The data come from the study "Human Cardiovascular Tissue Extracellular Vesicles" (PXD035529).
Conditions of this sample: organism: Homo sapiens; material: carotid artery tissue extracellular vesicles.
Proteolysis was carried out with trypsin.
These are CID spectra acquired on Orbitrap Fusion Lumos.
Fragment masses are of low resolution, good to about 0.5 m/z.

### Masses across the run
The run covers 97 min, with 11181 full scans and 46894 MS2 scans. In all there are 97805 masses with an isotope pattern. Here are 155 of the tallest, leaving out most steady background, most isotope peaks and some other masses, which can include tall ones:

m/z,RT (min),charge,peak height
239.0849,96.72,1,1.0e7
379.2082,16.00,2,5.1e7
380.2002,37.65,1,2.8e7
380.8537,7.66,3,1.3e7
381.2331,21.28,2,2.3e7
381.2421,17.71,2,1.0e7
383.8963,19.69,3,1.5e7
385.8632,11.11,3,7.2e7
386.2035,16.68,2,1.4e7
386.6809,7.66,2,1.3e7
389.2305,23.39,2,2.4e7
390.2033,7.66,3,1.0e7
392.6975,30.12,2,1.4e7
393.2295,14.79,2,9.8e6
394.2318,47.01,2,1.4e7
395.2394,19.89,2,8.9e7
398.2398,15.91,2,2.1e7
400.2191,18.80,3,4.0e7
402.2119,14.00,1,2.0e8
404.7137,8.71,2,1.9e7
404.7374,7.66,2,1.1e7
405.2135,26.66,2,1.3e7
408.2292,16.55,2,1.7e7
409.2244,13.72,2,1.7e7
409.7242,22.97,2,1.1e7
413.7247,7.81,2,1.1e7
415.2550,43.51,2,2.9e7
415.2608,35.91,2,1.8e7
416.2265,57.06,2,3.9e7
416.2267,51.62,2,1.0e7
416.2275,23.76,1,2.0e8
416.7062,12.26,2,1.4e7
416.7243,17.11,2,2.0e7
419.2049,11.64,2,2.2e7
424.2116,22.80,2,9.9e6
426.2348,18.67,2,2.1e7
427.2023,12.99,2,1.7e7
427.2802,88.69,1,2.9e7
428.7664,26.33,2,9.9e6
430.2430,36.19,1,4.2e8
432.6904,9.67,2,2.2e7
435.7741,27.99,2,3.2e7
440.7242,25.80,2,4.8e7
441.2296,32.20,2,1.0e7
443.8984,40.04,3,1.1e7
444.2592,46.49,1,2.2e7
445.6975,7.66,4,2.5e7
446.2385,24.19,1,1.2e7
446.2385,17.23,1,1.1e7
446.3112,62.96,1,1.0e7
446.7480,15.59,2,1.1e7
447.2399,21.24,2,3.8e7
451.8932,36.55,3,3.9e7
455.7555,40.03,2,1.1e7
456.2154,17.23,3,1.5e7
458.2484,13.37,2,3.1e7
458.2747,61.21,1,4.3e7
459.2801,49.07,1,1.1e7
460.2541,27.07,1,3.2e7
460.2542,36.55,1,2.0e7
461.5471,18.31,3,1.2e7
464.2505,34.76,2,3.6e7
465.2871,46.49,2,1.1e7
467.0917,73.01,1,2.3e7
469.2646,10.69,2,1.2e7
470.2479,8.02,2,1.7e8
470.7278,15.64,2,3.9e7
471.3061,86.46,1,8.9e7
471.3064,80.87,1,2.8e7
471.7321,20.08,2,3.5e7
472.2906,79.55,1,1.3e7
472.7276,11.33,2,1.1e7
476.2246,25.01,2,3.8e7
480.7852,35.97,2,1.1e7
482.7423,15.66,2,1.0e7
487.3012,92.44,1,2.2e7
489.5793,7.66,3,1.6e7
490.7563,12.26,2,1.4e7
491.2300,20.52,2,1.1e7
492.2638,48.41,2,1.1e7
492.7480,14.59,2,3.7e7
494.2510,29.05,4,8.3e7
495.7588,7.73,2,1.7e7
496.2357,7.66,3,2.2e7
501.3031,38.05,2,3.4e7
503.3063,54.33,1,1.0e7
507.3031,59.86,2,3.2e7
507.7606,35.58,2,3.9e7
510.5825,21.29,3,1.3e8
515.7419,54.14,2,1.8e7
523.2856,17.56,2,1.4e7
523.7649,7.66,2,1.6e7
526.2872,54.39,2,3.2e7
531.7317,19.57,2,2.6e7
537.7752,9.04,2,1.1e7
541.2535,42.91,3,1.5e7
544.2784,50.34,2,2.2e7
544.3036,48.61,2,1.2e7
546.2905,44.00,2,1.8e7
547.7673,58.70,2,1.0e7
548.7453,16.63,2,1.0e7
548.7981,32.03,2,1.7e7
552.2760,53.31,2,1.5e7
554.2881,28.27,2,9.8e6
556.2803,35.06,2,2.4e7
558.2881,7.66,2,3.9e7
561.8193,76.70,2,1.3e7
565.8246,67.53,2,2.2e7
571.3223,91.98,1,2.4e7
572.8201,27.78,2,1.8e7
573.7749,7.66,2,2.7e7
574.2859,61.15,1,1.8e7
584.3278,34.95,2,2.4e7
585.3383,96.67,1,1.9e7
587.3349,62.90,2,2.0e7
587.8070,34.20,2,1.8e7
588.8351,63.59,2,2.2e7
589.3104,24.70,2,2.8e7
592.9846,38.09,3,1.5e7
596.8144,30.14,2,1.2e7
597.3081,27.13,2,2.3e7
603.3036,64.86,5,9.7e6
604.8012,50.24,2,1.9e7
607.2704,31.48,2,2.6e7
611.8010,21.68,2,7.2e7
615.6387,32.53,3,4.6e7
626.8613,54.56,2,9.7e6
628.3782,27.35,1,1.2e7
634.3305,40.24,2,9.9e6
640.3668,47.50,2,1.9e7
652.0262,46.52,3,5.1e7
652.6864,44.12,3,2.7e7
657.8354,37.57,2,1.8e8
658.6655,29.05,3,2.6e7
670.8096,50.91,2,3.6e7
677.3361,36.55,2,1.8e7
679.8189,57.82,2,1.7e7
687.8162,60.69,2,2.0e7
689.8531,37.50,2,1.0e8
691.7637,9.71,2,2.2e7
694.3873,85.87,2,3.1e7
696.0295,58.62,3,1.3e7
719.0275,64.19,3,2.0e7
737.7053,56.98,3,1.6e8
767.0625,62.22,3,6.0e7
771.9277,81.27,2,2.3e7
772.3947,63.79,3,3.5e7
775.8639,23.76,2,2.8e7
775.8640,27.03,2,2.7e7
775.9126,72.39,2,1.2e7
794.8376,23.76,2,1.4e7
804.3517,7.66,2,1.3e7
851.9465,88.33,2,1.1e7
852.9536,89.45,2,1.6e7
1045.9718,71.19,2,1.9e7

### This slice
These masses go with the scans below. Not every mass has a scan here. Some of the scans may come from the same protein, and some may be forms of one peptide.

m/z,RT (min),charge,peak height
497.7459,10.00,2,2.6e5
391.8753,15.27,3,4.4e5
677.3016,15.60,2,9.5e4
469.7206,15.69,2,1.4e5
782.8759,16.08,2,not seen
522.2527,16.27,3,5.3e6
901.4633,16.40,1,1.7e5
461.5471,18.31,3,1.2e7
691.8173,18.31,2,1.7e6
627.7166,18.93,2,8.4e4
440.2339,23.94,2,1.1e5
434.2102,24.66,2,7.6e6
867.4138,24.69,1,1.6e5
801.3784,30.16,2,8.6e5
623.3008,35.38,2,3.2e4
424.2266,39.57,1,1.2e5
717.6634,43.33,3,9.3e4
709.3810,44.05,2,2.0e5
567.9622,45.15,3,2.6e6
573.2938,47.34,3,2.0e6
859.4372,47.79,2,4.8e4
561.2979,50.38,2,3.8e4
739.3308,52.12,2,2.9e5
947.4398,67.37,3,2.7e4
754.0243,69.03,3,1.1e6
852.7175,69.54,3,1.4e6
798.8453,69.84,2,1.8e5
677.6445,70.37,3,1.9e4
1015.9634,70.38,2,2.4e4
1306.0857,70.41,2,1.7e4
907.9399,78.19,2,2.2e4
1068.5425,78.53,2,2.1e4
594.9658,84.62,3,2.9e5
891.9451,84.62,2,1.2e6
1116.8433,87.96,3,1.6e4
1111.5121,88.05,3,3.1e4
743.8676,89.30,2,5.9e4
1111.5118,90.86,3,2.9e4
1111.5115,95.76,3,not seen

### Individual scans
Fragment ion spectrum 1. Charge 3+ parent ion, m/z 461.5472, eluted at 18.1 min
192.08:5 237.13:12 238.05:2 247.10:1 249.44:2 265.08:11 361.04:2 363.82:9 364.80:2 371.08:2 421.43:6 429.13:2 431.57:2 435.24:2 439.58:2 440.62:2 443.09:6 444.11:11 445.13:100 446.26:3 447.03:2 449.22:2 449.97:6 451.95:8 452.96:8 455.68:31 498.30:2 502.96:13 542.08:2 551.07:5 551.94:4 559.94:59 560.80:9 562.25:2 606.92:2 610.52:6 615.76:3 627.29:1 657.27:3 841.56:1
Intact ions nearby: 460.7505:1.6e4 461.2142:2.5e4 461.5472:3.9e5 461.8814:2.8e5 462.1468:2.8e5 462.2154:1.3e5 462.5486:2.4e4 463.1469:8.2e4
Assigned peaks:
  237.13 a2
  265.08 b2
  363.82 y6 2+
  421.43 y7 2+
  443.09 b7 2+
  455.68 p-H2O 3+
  502.96 y8 2+ or b8-H2O 2+
  559.94 y9 2+
  657.27 b5
Sequence: M(+31.99)TNYDVEHTIK (90%)
From: Annexin A6 (ANXA6, P08133)

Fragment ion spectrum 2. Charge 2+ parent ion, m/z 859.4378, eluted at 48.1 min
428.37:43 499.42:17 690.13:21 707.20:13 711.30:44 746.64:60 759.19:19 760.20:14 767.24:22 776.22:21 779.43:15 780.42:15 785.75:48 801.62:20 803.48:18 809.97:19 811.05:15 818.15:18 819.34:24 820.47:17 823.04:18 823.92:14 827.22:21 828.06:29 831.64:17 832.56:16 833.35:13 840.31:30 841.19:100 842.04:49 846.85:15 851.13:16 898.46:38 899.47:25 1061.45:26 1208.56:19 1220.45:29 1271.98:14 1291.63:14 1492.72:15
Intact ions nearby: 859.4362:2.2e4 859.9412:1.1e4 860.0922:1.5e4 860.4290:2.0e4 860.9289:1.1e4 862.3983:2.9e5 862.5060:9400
Assigned peaks:
  690.13 y12 2+
  746.64 y13 2+
  801.62 y7
  898.46 y8
  1061.45 y9
  1208.56 y10
Sequence: LILGLM(+15.99)M(+31.99)PPAHYDAK (40%)
From: Annexin A6 (ANXA6, P08133), if the peptide is right

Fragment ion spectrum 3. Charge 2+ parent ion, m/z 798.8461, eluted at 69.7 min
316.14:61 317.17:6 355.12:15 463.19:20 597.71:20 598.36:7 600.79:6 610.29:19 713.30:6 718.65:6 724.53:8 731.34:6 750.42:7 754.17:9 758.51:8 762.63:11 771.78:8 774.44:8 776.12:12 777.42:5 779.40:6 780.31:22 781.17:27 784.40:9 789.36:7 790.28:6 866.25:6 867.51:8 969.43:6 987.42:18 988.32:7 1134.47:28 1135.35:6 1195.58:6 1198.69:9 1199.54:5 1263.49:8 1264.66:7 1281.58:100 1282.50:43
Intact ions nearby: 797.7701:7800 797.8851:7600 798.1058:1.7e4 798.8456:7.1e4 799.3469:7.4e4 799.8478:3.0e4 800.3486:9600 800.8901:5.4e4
Assigned peaks:
  316.14 y3
  463.19 y4
  610.29 y5
  713.30 b8-H2O
  731.34 b8
  777.42 y7-H2O
  784.40 b9-H2O
  969.43 b11-H2O
  987.42 b11
  988.32 b11 isotope
  1134.47 b12
  1135.35 b12 isotope
  1263.49 b13-H2O
  1264.66 b13-H2O isotope
  1281.58 b13
  1282.50 y12
Sequence: LSGGDDDAAGQFFPEA (90%)
From: Annexin A6 (ANXA6, P08133)

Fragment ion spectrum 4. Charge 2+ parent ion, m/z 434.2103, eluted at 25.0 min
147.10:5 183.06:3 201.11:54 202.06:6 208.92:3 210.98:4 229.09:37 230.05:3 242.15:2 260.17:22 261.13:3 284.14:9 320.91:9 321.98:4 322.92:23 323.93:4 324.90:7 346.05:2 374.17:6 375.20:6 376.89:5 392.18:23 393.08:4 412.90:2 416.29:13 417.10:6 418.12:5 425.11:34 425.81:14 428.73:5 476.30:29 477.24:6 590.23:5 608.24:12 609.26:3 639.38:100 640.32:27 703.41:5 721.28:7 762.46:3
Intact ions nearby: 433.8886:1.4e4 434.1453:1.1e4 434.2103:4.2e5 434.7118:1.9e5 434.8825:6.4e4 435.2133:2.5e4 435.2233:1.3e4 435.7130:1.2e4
Assigned peaks:
  147.10 y1
  201.11 a2
  229.09 b2
  242.15 y2-H2O
  260.17 y2
  374.17 b3-H2O
  376.89 y6 2+
  392.18 b3
  393.08 b3 isotope
  425.11 p-H2O 2+
  476.30 y4
  477.24 y4 isotope
  590.23 b5-H2O
  608.24 b5
  609.26 b5 isotope
  639.38 y5
  640.32 y5 isotope
  703.41 b6-H2O
  721.28 b6
Sequence: DLM(+31.99)TDLK (90%)
From: Annexin A6 (ANXA6, P08133)

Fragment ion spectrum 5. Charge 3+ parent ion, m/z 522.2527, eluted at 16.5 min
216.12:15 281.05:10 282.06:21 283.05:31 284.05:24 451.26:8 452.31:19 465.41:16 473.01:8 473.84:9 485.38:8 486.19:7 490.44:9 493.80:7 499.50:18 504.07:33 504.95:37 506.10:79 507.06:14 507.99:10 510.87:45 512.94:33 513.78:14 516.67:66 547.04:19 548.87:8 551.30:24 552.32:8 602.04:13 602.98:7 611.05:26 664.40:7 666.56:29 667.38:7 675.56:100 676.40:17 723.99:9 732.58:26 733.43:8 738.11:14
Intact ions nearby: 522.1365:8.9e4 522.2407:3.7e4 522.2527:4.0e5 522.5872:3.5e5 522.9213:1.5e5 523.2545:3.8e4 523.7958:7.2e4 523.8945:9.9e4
Assigned peaks:
  216.12 b2
  451.26 b7 2+
  452.31 y4
  465.41 y8 2+
  473.01 b4
  516.67 p-H2O 3+
  547.04 y9 2+
  551.30 y5
  552.32 y5 isotope
  611.05 y10 2+
  664.40 y6
  675.56 y11 2+
  732.58 y12 2+
Sequence: TNEQM(+31.99)HQLVAAYK (90%)
From: Annexin A6 (ANXA6, P08133)

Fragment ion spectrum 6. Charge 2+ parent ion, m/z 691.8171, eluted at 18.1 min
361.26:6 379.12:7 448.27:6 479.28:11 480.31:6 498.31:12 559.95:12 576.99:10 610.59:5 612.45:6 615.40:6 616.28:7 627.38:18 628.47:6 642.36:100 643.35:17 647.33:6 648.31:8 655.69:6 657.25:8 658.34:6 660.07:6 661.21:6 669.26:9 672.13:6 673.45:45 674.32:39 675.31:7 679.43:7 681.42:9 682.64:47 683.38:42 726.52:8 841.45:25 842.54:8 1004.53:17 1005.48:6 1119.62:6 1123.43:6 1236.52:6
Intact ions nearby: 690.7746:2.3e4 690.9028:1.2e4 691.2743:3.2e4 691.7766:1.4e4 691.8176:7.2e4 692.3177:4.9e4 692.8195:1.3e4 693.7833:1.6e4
Assigned peaks:
  361.26 y3
  379.12 b3
  498.31 y4
  559.95 y9 2+
  627.38 y5
  628.47 y5 isotope
  657.25 b5
  682.64 p-H2O 2+
  726.52 y6
  841.45 y7
  842.54 y7 isotope
  1004.53 y8
  1123.43 b9
  1236.52 b10
Sequence: M(+31.99)TNYDVEHTIK (90%)
From: Annexin A6 (ANXA6, P08133)

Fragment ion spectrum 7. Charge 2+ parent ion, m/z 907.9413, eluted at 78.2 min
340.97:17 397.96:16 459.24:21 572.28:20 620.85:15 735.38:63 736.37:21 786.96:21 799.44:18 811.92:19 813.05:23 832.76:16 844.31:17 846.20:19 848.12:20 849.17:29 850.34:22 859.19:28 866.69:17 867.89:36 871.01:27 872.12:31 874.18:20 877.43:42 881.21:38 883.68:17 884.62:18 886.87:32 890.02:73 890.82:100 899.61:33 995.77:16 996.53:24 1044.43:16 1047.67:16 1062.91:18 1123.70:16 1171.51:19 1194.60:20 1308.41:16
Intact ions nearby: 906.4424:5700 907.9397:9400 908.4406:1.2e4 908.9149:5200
Assigned peaks:
  459.24 y4
  572.28 y5
  735.38 y6
  736.37 y6 isotope
  1123.70 y9
  1194.60 y10
Sequence: W(+31.99)GTDEAQFIYILGNR (85%)
From: Annexin A6 (ANXA6, P08133)

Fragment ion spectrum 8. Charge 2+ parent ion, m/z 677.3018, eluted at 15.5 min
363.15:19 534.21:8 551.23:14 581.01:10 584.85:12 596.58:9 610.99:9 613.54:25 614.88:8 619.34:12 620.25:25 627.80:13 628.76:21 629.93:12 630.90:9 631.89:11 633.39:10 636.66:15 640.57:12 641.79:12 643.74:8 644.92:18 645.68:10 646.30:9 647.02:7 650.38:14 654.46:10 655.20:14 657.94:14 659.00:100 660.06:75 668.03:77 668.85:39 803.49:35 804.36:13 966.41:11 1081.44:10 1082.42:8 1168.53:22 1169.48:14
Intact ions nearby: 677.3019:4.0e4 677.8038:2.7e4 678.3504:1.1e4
Assigned peaks:
  363.15 y3
  534.21 b5-NH3
  551.23 b5
  584.85 y10 2+
  620.25 y11 2+ or a6
  668.03 p-H2O 2+
  803.49 y7
  804.36 y7 isotope
  966.41 y8
  1081.44 y9
  1082.42 y9 isotope
  1168.53 y10
  1169.48 y10 isotope
Sequence: NASDM(+31.99)PETITSR (90%)
From: Signal peptide peptidase (HM13, Q8TCT9)

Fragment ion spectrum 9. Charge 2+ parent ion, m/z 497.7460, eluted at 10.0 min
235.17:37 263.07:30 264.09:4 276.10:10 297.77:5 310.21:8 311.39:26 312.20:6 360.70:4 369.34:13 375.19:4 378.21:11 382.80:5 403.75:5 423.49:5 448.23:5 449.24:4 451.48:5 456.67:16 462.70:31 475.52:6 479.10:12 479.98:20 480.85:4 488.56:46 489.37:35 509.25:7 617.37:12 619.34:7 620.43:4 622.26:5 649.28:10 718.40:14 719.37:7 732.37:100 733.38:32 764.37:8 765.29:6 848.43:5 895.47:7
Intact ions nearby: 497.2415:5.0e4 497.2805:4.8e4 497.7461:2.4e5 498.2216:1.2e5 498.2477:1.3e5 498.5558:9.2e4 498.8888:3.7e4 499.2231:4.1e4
Assigned peaks:
  235.17 a2
  263.07 b2
  375.19 y3
  378.21 b3
  448.23 y8 2+
  488.56 p-H2O 2+
  617.37 y6
  732.37 y7
  733.38 y7 isotope
  848.43 b8
  895.47 y8
Sequence: VYDGANEVK (98%)
From: N-acetylmuramoyl-L-alanine amidase (amiC_1, A0A4U9RSF8, Hathewaya histolytica)

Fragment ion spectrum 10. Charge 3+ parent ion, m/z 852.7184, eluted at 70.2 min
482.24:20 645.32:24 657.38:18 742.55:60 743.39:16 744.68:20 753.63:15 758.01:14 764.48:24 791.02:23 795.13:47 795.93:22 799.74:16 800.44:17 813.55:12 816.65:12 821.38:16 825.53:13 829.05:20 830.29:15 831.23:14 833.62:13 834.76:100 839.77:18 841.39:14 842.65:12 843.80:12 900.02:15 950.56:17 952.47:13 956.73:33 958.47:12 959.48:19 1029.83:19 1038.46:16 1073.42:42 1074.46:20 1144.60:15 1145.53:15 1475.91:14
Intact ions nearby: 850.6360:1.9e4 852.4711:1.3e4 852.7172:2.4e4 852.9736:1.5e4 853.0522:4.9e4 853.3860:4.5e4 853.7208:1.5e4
Assigned peaks:
  482.24 y4
  645.32 y5
  657.38 b6
  742.55 y13 2+
  764.48 b14 2+
  791.02 b15-H2O 2+ or y14-H2O 2+
  799.74 y14 2+ or b15 2+
  900.02 b17 2+
  950.56 y17 2+
  956.73 b18 2+
  958.47 y8 or b9
  1073.42 b10
  1074.46 b10 isotope
  1144.60 y10
Sequence: GSIHDFPGFDPNQDAEALYTAM(+31.99)K (40%)
From: Annexin A6 (ANXA6, P08133), if the peptide is right

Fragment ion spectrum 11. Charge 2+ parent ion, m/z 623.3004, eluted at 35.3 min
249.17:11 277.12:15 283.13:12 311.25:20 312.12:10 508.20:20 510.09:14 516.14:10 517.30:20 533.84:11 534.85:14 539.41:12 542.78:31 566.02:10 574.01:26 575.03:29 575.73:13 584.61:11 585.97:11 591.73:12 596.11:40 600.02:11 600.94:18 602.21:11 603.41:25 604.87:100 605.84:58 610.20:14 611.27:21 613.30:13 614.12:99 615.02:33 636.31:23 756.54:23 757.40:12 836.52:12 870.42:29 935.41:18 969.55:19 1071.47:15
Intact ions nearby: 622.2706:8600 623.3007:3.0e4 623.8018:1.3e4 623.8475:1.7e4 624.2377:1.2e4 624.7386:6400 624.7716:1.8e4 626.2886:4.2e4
Assigned peaks:
  283.13 a2
  311.25 b2
  508.20 y4
  610.20 b5
  614.12 p-H2O 2+
  636.31 y6
  935.41 y9
  1071.47 b10
Sequence: YFVEAGAM(+31.99)AVR (85%)
From: T-complex protein 1 subunit alpha (TCP1, P17987)

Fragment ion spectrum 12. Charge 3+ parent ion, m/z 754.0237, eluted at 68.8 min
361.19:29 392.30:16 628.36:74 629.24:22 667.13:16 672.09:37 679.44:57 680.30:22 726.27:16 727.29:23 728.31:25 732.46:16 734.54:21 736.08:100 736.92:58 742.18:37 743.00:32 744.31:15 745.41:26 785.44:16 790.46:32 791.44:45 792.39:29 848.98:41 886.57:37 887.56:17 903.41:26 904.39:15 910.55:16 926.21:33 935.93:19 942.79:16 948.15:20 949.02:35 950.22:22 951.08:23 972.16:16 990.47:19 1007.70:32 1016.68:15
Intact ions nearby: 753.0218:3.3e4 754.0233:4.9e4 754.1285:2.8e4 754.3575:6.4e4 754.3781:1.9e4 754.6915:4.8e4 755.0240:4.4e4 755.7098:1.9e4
Assigned peaks:
  361.19 y3
  392.30 b3
  628.36 y6
  629.24 y6 isotope
  679.44 y13 2+
  736.08 y14 2+
  785.44 y15 2+
  790.46 b7
  791.44 y7
  792.39 y7 isotope
  903.41 b8
  904.39 b8 isotope
  990.47 b9
  1016.68 y19 2+
Sequence: DLYANNVLSGGTTM(+31.99)YPGIADR (35%)
From: Actin, aortic smooth muscle (ACTA2, P62736) (or a close relative), if the peptide is right

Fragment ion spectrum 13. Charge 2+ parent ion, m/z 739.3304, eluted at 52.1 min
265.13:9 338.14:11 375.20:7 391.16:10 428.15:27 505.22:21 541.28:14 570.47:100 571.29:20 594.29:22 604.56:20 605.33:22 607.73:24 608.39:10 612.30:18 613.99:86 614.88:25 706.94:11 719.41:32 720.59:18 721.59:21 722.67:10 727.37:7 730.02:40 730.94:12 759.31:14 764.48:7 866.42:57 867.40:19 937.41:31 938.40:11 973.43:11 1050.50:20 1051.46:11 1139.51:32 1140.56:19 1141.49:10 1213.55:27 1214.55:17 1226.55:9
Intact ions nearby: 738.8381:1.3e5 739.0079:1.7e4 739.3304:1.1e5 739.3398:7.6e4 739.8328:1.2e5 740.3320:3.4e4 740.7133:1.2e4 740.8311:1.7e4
Assigned peaks:
  265.13 b2
  391.16 y3
  428.15 b3
  505.22 y4
  541.28 b4
  594.29 b5-H2O
  612.30 b5
  719.41 y6
  720.59 y6 isotope
  730.02 p-H2O 2+
  759.31 b6
  866.42 y7
  867.40 y7 isotope
  937.41 y8
  938.40 y8 isotope
  973.43 b8
  1050.50 y9
  1051.46 y9 isotope
  1213.55 y10
  1214.55 y10 isotope
Sequence: TYM(+31.99)LAFDVNDEK (90%)
From: Alpha-1-acid glycoprotein 1 (ORM1, P02763)

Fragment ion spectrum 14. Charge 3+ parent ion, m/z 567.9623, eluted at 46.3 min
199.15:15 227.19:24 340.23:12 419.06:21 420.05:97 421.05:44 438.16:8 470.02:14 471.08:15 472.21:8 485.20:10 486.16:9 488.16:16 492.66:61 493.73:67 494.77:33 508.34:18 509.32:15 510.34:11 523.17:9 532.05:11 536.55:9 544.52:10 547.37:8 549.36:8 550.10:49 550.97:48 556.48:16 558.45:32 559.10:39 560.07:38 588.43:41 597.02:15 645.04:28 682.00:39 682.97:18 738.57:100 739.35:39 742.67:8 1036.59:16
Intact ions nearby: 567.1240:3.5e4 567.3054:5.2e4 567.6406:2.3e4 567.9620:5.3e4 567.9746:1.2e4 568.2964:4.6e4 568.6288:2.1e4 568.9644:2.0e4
Assigned peaks:
  199.15 a2 or b4 2+
  227.19 b2
  340.23 b3
  492.66 y13 3+
  523.17 y9 2+
  597.02 y10 2+
  682.00 y12 2+
  738.57 y13 2+
  742.67 b13 2+
Sequence: LILGLM(+15.99)M(+15.99)PPAHYDAK (30%)
From: Annexin A6 (ANXA6, P08133), if the peptide is right

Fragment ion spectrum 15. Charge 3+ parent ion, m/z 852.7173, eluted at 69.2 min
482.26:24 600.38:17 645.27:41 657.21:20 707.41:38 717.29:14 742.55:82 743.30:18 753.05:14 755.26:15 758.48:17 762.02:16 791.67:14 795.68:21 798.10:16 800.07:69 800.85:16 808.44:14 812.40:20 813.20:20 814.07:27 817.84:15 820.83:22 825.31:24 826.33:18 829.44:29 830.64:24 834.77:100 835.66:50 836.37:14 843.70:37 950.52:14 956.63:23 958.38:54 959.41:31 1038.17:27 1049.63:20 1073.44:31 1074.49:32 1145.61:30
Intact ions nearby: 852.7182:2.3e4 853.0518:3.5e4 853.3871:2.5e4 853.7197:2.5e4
Assigned peaks:
  482.26 y4
  645.27 y5
  657.21 b6
  742.55 y13 2+
  755.26 b14-H2O 2+
  758.48 y6
  800.07 y14 2+ or b15 2+
  812.40 y7-NH3
  829.44 y7
  950.52 y17 2+
  956.63 b18 2+
  958.38 y8 or b9
  1038.17 b19 2+
  1073.44 b10
Sequence: GSIHDFPGFDPNQDAEALYTAM(+31.99)K (40%)
From: Annexin A6 (ANXA6, P08133), if the peptide is right

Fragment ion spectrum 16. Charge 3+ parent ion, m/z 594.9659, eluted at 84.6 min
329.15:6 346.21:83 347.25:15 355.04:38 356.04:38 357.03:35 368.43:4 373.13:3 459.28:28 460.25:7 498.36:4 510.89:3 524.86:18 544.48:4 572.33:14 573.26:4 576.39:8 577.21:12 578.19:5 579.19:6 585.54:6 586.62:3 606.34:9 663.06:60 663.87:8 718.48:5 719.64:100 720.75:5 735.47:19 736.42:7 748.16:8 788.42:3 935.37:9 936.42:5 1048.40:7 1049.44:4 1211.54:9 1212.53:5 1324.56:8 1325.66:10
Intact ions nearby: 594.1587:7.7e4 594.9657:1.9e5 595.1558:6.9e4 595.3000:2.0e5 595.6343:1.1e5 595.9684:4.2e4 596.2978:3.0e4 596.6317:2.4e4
Relative to scan 7, this peptide measures about 31.99 Da lighter. Shared peaks include that scan's y4, y5 and y6.
Assigned peaks:
  329.15 y3-NH3
  346.21 y3
  368.43 y6 2+
  459.28 y4
  498.36 y8 2+
  524.86 b9 2+
  572.33 y5
  573.26 y5 isotope
  606.34 b10 2+
  663.06 b11 2+
  718.48 y6-NH3
  719.64 b12 2+ or y12 2+
  735.47 y6
  736.42 y6 isotope
  748.16 b13 2+
  788.42 b7
  935.37 b8
  936.42 b8 isotope
  1048.40 b9
  1049.44 b9 isotope
  1211.54 b10
  1212.53 b10 isotope
  1324.56 b11
Sequence: WGTDEAQFIYILGNR (99%)
From: Annexin A6 (ANXA6, P08133)

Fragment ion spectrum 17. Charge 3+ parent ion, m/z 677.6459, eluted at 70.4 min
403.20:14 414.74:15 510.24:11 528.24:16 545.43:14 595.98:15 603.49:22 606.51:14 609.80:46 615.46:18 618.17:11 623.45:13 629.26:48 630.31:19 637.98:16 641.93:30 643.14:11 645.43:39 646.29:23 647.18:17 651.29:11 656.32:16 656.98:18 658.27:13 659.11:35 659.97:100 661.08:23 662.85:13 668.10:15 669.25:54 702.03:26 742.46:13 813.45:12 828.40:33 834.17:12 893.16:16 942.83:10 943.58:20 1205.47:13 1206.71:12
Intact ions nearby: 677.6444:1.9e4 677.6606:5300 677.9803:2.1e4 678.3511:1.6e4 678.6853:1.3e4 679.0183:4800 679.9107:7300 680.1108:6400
Assigned peaks:
  545.43 b10 2+
  609.80 b11 2+
  629.26 y5
  630.31 y5 isotope
  645.43 b12 2+
  702.03 b13 2+
  742.46 y6
  813.45 y7
  834.17 b15 2+
  942.83 b17 2+ or y17 2+
Sequence: FPGFDPNQDAEALYTAM(+15.99)K (90%)
From: Annexin A6 (ANXA6, P08133)

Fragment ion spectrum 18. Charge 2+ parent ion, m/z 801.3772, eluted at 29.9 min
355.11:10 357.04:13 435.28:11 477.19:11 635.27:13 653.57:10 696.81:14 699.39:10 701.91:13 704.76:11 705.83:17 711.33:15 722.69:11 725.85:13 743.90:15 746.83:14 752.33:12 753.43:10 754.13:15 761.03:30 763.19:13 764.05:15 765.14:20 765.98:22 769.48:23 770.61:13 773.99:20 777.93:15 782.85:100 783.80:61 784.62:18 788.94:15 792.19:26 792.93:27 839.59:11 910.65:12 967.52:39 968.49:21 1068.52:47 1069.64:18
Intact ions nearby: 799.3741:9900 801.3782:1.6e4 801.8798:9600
Assigned peaks:
  435.28 b4
  477.19 y5
  635.27 b6
  711.33 y7
  763.19 b8
  839.59 y8
  910.65 y9
  967.52 y10
  968.49 y10 isotope
  1068.52 y11
  1069.64 y11 isotope
Sequence: M(+31.99)VGDVTGAQAYASTAK (40%)
From: Interferon-induced transmembrane protein 3 (IFITM3, Q01628) (or a close relative), if the peptide is right

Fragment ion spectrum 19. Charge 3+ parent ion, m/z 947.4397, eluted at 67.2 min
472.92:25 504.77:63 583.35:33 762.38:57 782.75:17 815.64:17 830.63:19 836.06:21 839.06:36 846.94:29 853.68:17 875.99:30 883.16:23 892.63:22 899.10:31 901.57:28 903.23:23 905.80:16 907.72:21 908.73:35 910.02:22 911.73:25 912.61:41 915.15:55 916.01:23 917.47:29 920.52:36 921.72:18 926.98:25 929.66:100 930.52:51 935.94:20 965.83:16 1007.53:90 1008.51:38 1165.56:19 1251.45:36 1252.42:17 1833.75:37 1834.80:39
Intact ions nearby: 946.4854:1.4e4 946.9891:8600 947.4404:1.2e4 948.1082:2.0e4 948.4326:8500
Assigned peaks:
  839.06 y15 2+
  853.68 b15 2+
  912.61 y16 2+
  917.47 b16 2+
  965.83 b17 2+
  1007.53 y8
  1008.51 y8 isotope
  1251.45 b10
  1252.42 b10 isotope
  1833.75 b16
  1834.80 b16 isotope
Sequence: (+42.01)-M(+15.99)NHTVQTFFSPVNSGQPPNYEM(+15.99)LK (90%)
From: Interferon-induced transmembrane protein 3 (IFITM3, Q01628) (or a close relative)

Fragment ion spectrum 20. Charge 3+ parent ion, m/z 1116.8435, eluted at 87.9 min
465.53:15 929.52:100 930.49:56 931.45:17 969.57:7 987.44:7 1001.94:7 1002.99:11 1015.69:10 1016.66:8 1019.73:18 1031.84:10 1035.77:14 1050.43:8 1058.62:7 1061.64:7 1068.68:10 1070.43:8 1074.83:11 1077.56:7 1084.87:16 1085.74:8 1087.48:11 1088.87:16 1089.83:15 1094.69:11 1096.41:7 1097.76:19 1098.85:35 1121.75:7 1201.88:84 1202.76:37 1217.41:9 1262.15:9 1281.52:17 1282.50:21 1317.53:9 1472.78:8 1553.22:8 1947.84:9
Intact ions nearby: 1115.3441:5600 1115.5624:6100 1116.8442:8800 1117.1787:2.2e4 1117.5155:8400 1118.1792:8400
Assigned peaks: nothing assigned
Sequence: no peptide assigned

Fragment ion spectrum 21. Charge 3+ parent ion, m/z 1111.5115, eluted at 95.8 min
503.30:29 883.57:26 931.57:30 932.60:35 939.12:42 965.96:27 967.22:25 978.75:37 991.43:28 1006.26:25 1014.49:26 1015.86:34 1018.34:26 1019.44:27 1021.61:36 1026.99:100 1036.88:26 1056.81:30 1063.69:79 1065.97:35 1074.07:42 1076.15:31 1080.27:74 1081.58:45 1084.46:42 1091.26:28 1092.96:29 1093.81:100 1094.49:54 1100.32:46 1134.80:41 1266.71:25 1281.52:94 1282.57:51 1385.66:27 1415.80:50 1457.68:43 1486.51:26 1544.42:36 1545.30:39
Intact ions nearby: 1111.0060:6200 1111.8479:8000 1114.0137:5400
Assigned peaks:
  503.30 y5
  931.57 y8
  939.12 b19 2+
  1026.99 y18 2+
  1091.26 y19-H2O 2+
  1094.49 y9
  1100.32 y19 2+
  1281.52 b13
  1282.57 b13 isotope
  1385.66 y11
  1415.80 b26 2+
  1544.42 b29 2+
Sequence: LSGGDDDAAGQFFPEAAQVAYQM(+31.99)WELSAVAR (40%)
From: Annexin A6 (ANXA6, P08133), if the peptide is right

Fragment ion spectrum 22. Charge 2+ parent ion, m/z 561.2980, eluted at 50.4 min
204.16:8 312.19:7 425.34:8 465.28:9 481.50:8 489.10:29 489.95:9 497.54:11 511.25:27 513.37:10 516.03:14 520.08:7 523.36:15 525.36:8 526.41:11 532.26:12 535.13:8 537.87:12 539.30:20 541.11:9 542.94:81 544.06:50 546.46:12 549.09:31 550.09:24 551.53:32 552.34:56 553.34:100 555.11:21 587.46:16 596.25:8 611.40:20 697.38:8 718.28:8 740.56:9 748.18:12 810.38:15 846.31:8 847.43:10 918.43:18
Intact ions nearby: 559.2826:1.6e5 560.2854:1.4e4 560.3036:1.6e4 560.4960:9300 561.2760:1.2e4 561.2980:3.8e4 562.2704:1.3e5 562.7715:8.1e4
Assigned peaks: nothing assigned
Sequence: none found

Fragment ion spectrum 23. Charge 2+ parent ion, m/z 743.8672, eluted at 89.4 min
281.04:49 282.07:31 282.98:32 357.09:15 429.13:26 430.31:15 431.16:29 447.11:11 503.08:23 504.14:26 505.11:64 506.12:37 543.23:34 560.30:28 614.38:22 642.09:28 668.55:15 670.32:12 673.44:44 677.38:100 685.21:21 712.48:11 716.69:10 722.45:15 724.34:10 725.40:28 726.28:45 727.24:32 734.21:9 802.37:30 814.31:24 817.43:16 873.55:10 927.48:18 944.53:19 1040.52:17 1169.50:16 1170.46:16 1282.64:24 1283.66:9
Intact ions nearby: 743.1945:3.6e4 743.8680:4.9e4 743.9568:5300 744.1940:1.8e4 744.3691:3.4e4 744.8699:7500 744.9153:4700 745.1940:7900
Assigned peaks:
  429.13 y4-H2O
  447.11 y4
  543.23 b5
  560.30 y5
  614.38 b6
  673.44 y6
  685.21 b7
  802.37 y7
  814.31 b8
  873.55 y8
  927.48 b9
  944.53 y9
  1040.52 b10
  1169.50 b11
  1282.64 b12
  1283.66 b12 isotope
Sequence: EDAQVAAEILEIAD (99%)
From: Annexin A6 (ANXA6, P08133)

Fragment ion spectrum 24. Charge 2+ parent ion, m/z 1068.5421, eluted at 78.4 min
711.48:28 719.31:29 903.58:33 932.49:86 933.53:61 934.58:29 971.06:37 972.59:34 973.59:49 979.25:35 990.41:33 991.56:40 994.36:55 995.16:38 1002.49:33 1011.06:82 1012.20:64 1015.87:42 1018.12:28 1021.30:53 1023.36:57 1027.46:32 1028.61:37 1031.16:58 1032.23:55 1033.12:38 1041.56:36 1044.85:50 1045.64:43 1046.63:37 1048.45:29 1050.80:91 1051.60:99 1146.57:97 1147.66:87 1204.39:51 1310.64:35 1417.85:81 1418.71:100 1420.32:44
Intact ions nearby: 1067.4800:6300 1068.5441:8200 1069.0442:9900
Assigned peaks:
  719.31 b6
  932.49 y9
  933.53 y9 isotope
  990.41 b9
  1146.57 y11
  1147.66 y11 isotope
  1417.85 y14
Sequence: M(+31.99)LVDDIGDVTITNDGATILK (35%)
From: T-complex protein 1 subunit alpha (TCP1, P17987), if the peptide is right

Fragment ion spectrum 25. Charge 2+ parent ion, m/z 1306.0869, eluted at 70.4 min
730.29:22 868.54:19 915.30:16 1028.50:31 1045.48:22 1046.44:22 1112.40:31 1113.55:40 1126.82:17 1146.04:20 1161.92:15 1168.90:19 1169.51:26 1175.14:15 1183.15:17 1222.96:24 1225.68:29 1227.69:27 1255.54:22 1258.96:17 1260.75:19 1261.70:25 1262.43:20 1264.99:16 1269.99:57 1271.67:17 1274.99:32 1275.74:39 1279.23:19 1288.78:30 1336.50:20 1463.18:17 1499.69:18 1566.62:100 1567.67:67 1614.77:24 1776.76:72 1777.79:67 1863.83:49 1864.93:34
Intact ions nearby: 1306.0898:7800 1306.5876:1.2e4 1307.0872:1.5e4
Assigned peaks:
  730.29 b6-H2O
  868.54 y7
  915.30 b8-NH3
  1028.50 b9-NH3
  1045.48 b9
  1112.40 y9
  1183.15 y20-H2O 2+
  1225.68 y10
  1336.50 y11-H2O
  1499.69 b13
  1566.62 y13
  1567.67 y13 isotope
  1614.77 b14
  1776.76 y15
  1777.79 y15 isotope
  1863.83 y16
  1864.93 y16 isotope
Sequence: LDEYLNSPLPDEIDENSM(+31.99)EDIK (35%)
From: Chloride intracellular channel protein 4 (CLIC4, Q9Y696), if the peptide is right

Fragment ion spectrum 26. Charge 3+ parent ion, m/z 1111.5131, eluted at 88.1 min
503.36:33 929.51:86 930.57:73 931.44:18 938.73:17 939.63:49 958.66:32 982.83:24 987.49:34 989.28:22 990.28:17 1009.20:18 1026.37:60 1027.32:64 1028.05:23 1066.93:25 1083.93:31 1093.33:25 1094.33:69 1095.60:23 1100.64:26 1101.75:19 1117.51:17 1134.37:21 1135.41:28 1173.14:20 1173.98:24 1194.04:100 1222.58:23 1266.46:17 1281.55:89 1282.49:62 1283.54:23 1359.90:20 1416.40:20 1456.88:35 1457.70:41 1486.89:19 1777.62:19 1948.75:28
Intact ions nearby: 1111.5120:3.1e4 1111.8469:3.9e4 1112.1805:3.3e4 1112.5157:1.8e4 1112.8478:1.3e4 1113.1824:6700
Assigned peaks:
  503.36 y5
  938.73 b19 2+
  987.49 b11
  1026.37 y18 2+
  1094.33 y9
  1117.51 b12-NH3
  1134.37 b12
  1173.98 y20 2+
  1222.58 y10
  1266.46 y22 2+
  1281.55 b13
  1282.49 b13 isotope
  1456.88 y12
  1777.62 b18
Sequence: LSGGDDDAAGQFFPEAAQVAYQM(+31.99)WELSAVAR (40%)
From: Annexin A6 (ANXA6, P08133), if the peptide is right

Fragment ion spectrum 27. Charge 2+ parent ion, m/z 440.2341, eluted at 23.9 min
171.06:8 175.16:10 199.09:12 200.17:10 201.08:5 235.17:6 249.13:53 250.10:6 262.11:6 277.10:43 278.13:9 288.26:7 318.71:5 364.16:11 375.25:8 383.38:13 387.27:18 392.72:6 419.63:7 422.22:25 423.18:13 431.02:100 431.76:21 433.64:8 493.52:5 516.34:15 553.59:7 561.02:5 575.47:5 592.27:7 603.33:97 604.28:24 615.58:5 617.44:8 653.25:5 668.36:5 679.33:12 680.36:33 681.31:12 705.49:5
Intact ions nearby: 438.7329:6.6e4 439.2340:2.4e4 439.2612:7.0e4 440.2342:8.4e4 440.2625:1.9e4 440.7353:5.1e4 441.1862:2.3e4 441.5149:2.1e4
Assigned peaks:
  175.16 y1
  249.13 a2
  277.10 b2
  288.26 y2
  364.16 b3
  387.27 y3
  431.02 p-H2O 2+
  516.34 y4
  592.27 b5
  603.33 y5
  604.28 y5 isotope
  705.49 b6
Sequence: M(+31.99)LSEVLR (85%)
From: Platelet endothelial cell adhesion molecule (PECAM1, P16284)

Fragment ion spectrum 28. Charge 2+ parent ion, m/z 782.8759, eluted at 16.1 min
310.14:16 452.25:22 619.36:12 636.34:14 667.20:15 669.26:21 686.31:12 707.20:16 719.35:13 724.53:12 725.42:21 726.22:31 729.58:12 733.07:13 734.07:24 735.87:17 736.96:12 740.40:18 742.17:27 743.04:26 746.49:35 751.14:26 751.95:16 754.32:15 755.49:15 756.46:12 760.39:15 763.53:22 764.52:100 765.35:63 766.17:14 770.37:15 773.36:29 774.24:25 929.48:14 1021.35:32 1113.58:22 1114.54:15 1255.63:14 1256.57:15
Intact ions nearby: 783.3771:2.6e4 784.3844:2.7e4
Assigned peaks:
  310.14 y2
  452.25 y4
  619.36 b5-NH3
  636.34 b5
  773.36 b6
  929.48 y8
  1113.58 b9
  1114.54 b9 isotope
  1255.63 b11
Sequence: TNEQM(+31.99)HQLVAAYK (25%)
From: Annexin A6 (ANXA6, P08133), if the peptide is right

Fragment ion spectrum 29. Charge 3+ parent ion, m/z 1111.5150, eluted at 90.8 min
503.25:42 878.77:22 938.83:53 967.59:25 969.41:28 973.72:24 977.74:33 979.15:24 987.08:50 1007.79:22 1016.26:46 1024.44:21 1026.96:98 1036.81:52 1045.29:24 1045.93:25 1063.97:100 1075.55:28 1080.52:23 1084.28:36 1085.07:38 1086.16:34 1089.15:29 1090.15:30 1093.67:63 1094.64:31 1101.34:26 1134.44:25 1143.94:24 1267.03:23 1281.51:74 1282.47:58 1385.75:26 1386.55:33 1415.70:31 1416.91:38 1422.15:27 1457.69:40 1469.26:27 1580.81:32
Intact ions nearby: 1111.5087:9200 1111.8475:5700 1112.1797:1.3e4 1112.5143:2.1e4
Assigned peaks:
  503.25 y5
  938.83 b19 2+
  977.74 y17 2+
  1026.96 y18 2+
  1134.44 b12
  1281.51 b13
  1282.47 b13 isotope
  1385.75 y11
  1415.70 b26 2+
Sequence: LSGGDDDAAGQFFPEAAQVAYQM(+15.99)W(+15.99)ELSAVAR (35%)
From: Annexin A6 (ANXA6, P08133), if the peptide is right

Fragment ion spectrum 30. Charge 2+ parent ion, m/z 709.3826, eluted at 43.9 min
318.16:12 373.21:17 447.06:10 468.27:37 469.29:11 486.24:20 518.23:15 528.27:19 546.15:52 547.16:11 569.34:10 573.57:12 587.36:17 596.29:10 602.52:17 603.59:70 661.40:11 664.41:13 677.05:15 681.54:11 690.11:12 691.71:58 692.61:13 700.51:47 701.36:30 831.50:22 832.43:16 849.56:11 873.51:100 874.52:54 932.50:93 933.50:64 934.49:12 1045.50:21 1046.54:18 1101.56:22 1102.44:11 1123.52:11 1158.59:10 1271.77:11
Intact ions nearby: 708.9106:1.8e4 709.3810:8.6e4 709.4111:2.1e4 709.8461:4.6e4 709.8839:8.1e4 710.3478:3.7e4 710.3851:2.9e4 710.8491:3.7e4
Assigned peaks:
  373.21 b4 or y3
  468.27 b5-H2O
  469.29 b5-H2O isotope
  486.24 b5
  528.27 y5-NH3
  569.34 b6-H2O
  587.36 b6
  602.52 y6
  700.51 p-H2O 2+
  831.50 y8
  873.51 b9
  874.52 b9 isotope
  932.50 y9
  933.50 y9 isotope
  1045.50 b11
  1046.54 b11 isotope
  1158.59 b12
  1271.77 b13
Sequence: GDVTITNDGATILK (99%)
From: T-complex protein 1 subunit alpha (TCP1, P17987) (or a close relative)

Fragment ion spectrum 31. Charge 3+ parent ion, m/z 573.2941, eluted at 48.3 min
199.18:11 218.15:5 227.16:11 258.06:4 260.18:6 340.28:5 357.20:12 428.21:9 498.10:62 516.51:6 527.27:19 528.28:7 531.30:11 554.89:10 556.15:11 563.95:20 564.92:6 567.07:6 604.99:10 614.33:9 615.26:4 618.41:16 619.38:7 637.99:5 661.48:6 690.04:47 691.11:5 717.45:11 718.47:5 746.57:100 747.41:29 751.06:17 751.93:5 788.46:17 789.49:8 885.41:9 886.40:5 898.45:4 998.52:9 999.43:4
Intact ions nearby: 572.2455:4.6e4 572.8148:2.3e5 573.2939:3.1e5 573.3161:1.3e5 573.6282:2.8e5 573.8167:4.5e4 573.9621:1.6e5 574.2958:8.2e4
Assigned peaks: nothing assigned
Sequence: not identified

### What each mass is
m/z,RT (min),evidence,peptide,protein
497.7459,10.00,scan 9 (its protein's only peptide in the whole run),VYDGANEVK,N-acetylmuramoyl-L-alanine amidase (A0A4U9RSF8) (rests on one peptide)
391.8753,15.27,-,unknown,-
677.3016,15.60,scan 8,NASDM(+31.99)PETITSR,HM13
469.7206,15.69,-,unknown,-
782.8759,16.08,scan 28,TNEQM(+31.99)HQLVAAYK (only a guess),"ANXA6, if the peptide is right"
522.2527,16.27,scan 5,TNEQM(+31.99)HQLVAAYK,ANXA6
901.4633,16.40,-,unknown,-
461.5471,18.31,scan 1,M(+31.99)TNYDVEHTIK,ANXA6
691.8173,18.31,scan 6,M(+31.99)TNYDVEHTIK,ANXA6
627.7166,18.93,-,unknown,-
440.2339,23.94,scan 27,M(+31.99)LSEVLR,PECAM1
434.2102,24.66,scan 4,DLM(+31.99)TDLK,ANXA6
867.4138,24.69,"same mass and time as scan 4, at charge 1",DLM(+31.99)TDLK,ANXA6
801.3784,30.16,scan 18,M(+31.99)VGDVTGAQAYASTAK (only a guess),"IFITM3 (or a close relative), if the peptide is right"
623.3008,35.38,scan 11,YFVEAGAM(+31.99)AVR,TCP1
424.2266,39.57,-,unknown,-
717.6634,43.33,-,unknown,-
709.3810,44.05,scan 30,GDVTITNDGATILK,TCP1 (or a close relative)
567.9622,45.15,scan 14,LILGLM(+15.99)M(+15.99)PPAHYDAK (only a guess),"ANXA6, if the peptide is right"
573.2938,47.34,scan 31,unknown,-
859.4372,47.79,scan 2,LILGLM(+15.99)M(+31.99)PPAHYDAK (only a guess),"ANXA6, if the peptide is right"
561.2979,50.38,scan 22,unknown,-
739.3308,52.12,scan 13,TYM(+31.99)LAFDVNDEK,ORM1
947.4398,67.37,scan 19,(+42.01)-M(+15.99)NHTVQTFFSPVNSGQPPNYEM(+15.99)LK,IFITM3 (or a close relative)
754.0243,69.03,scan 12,DLYANNVLSGGTTM(+31.99)YPGIADR (only a guess),"ACTA2 (or a close relative), if the peptide is right"
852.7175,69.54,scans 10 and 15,GSIHDFPGFDPNQDAEALYTAM(+31.99)K (only a guess),"ANXA6, if the peptide is right"
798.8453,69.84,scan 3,LSGGDDDAAGQFFPEA,ANXA6
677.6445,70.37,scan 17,FPGFDPNQDAEALYTAM(+15.99)K,ANXA6
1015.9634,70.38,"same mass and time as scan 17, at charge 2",FPGFDPNQDAEALYTAM(+15.99)K,ANXA6
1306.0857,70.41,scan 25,LDEYLNSPLPDEIDENSM(+31.99)EDIK (only a guess),"CLIC4, if the peptide is right"
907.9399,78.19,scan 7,W(+31.99)GTDEAQFIYILGNR,ANXA6
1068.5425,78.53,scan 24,M(+31.99)LVDDIGDVTITNDGATILK (only a guess),"TCP1, if the peptide is right"
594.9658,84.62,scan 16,WGTDEAQFIYILGNR,ANXA6
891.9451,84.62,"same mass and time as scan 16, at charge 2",WGTDEAQFIYILGNR,ANXA6
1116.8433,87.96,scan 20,unknown,-
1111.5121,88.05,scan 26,LSGGDDDAAGQFFPEAAQVAYQM(+31.99)WELSAVAR (only a guess),"ANXA6, if the peptide is right"
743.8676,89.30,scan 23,EDAQVAAEILEIAD,ANXA6
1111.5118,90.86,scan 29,LSGGDDDAAGQFFPEAAQVAYQM(+15.99)W(+15.99)ELSAVAR (only a guess),"ANXA6, if the peptide is right"
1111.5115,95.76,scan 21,LSGGDDDAAGQFFPEAAQVAYQM(+31.99)WELSAVAR (only a guess),"ANXA6, if the peptide is right"

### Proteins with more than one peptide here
- Scans 1, 3, 4, 5, 6, 7, 16, 17 and 23: 7 peptides of Annexin A6 (ANXA6, P08133). These scans cover residues 17-34, 123-135, 192-206, 320-335, 412-418, 521-534 and 569-579 of its 673 residues. Scans 2, 10, 14, 15, 21, 26, 28 and 29 may belong here too.
- Scans 11 and 30: 2 peptides of T-complex protein 1 subunit alpha (TCP1, P17987). These scans cover residues 50-63 and 299-309 of its 556 residues. 1 of the peptides could also come from a close relative. Scan 24 may belong here too.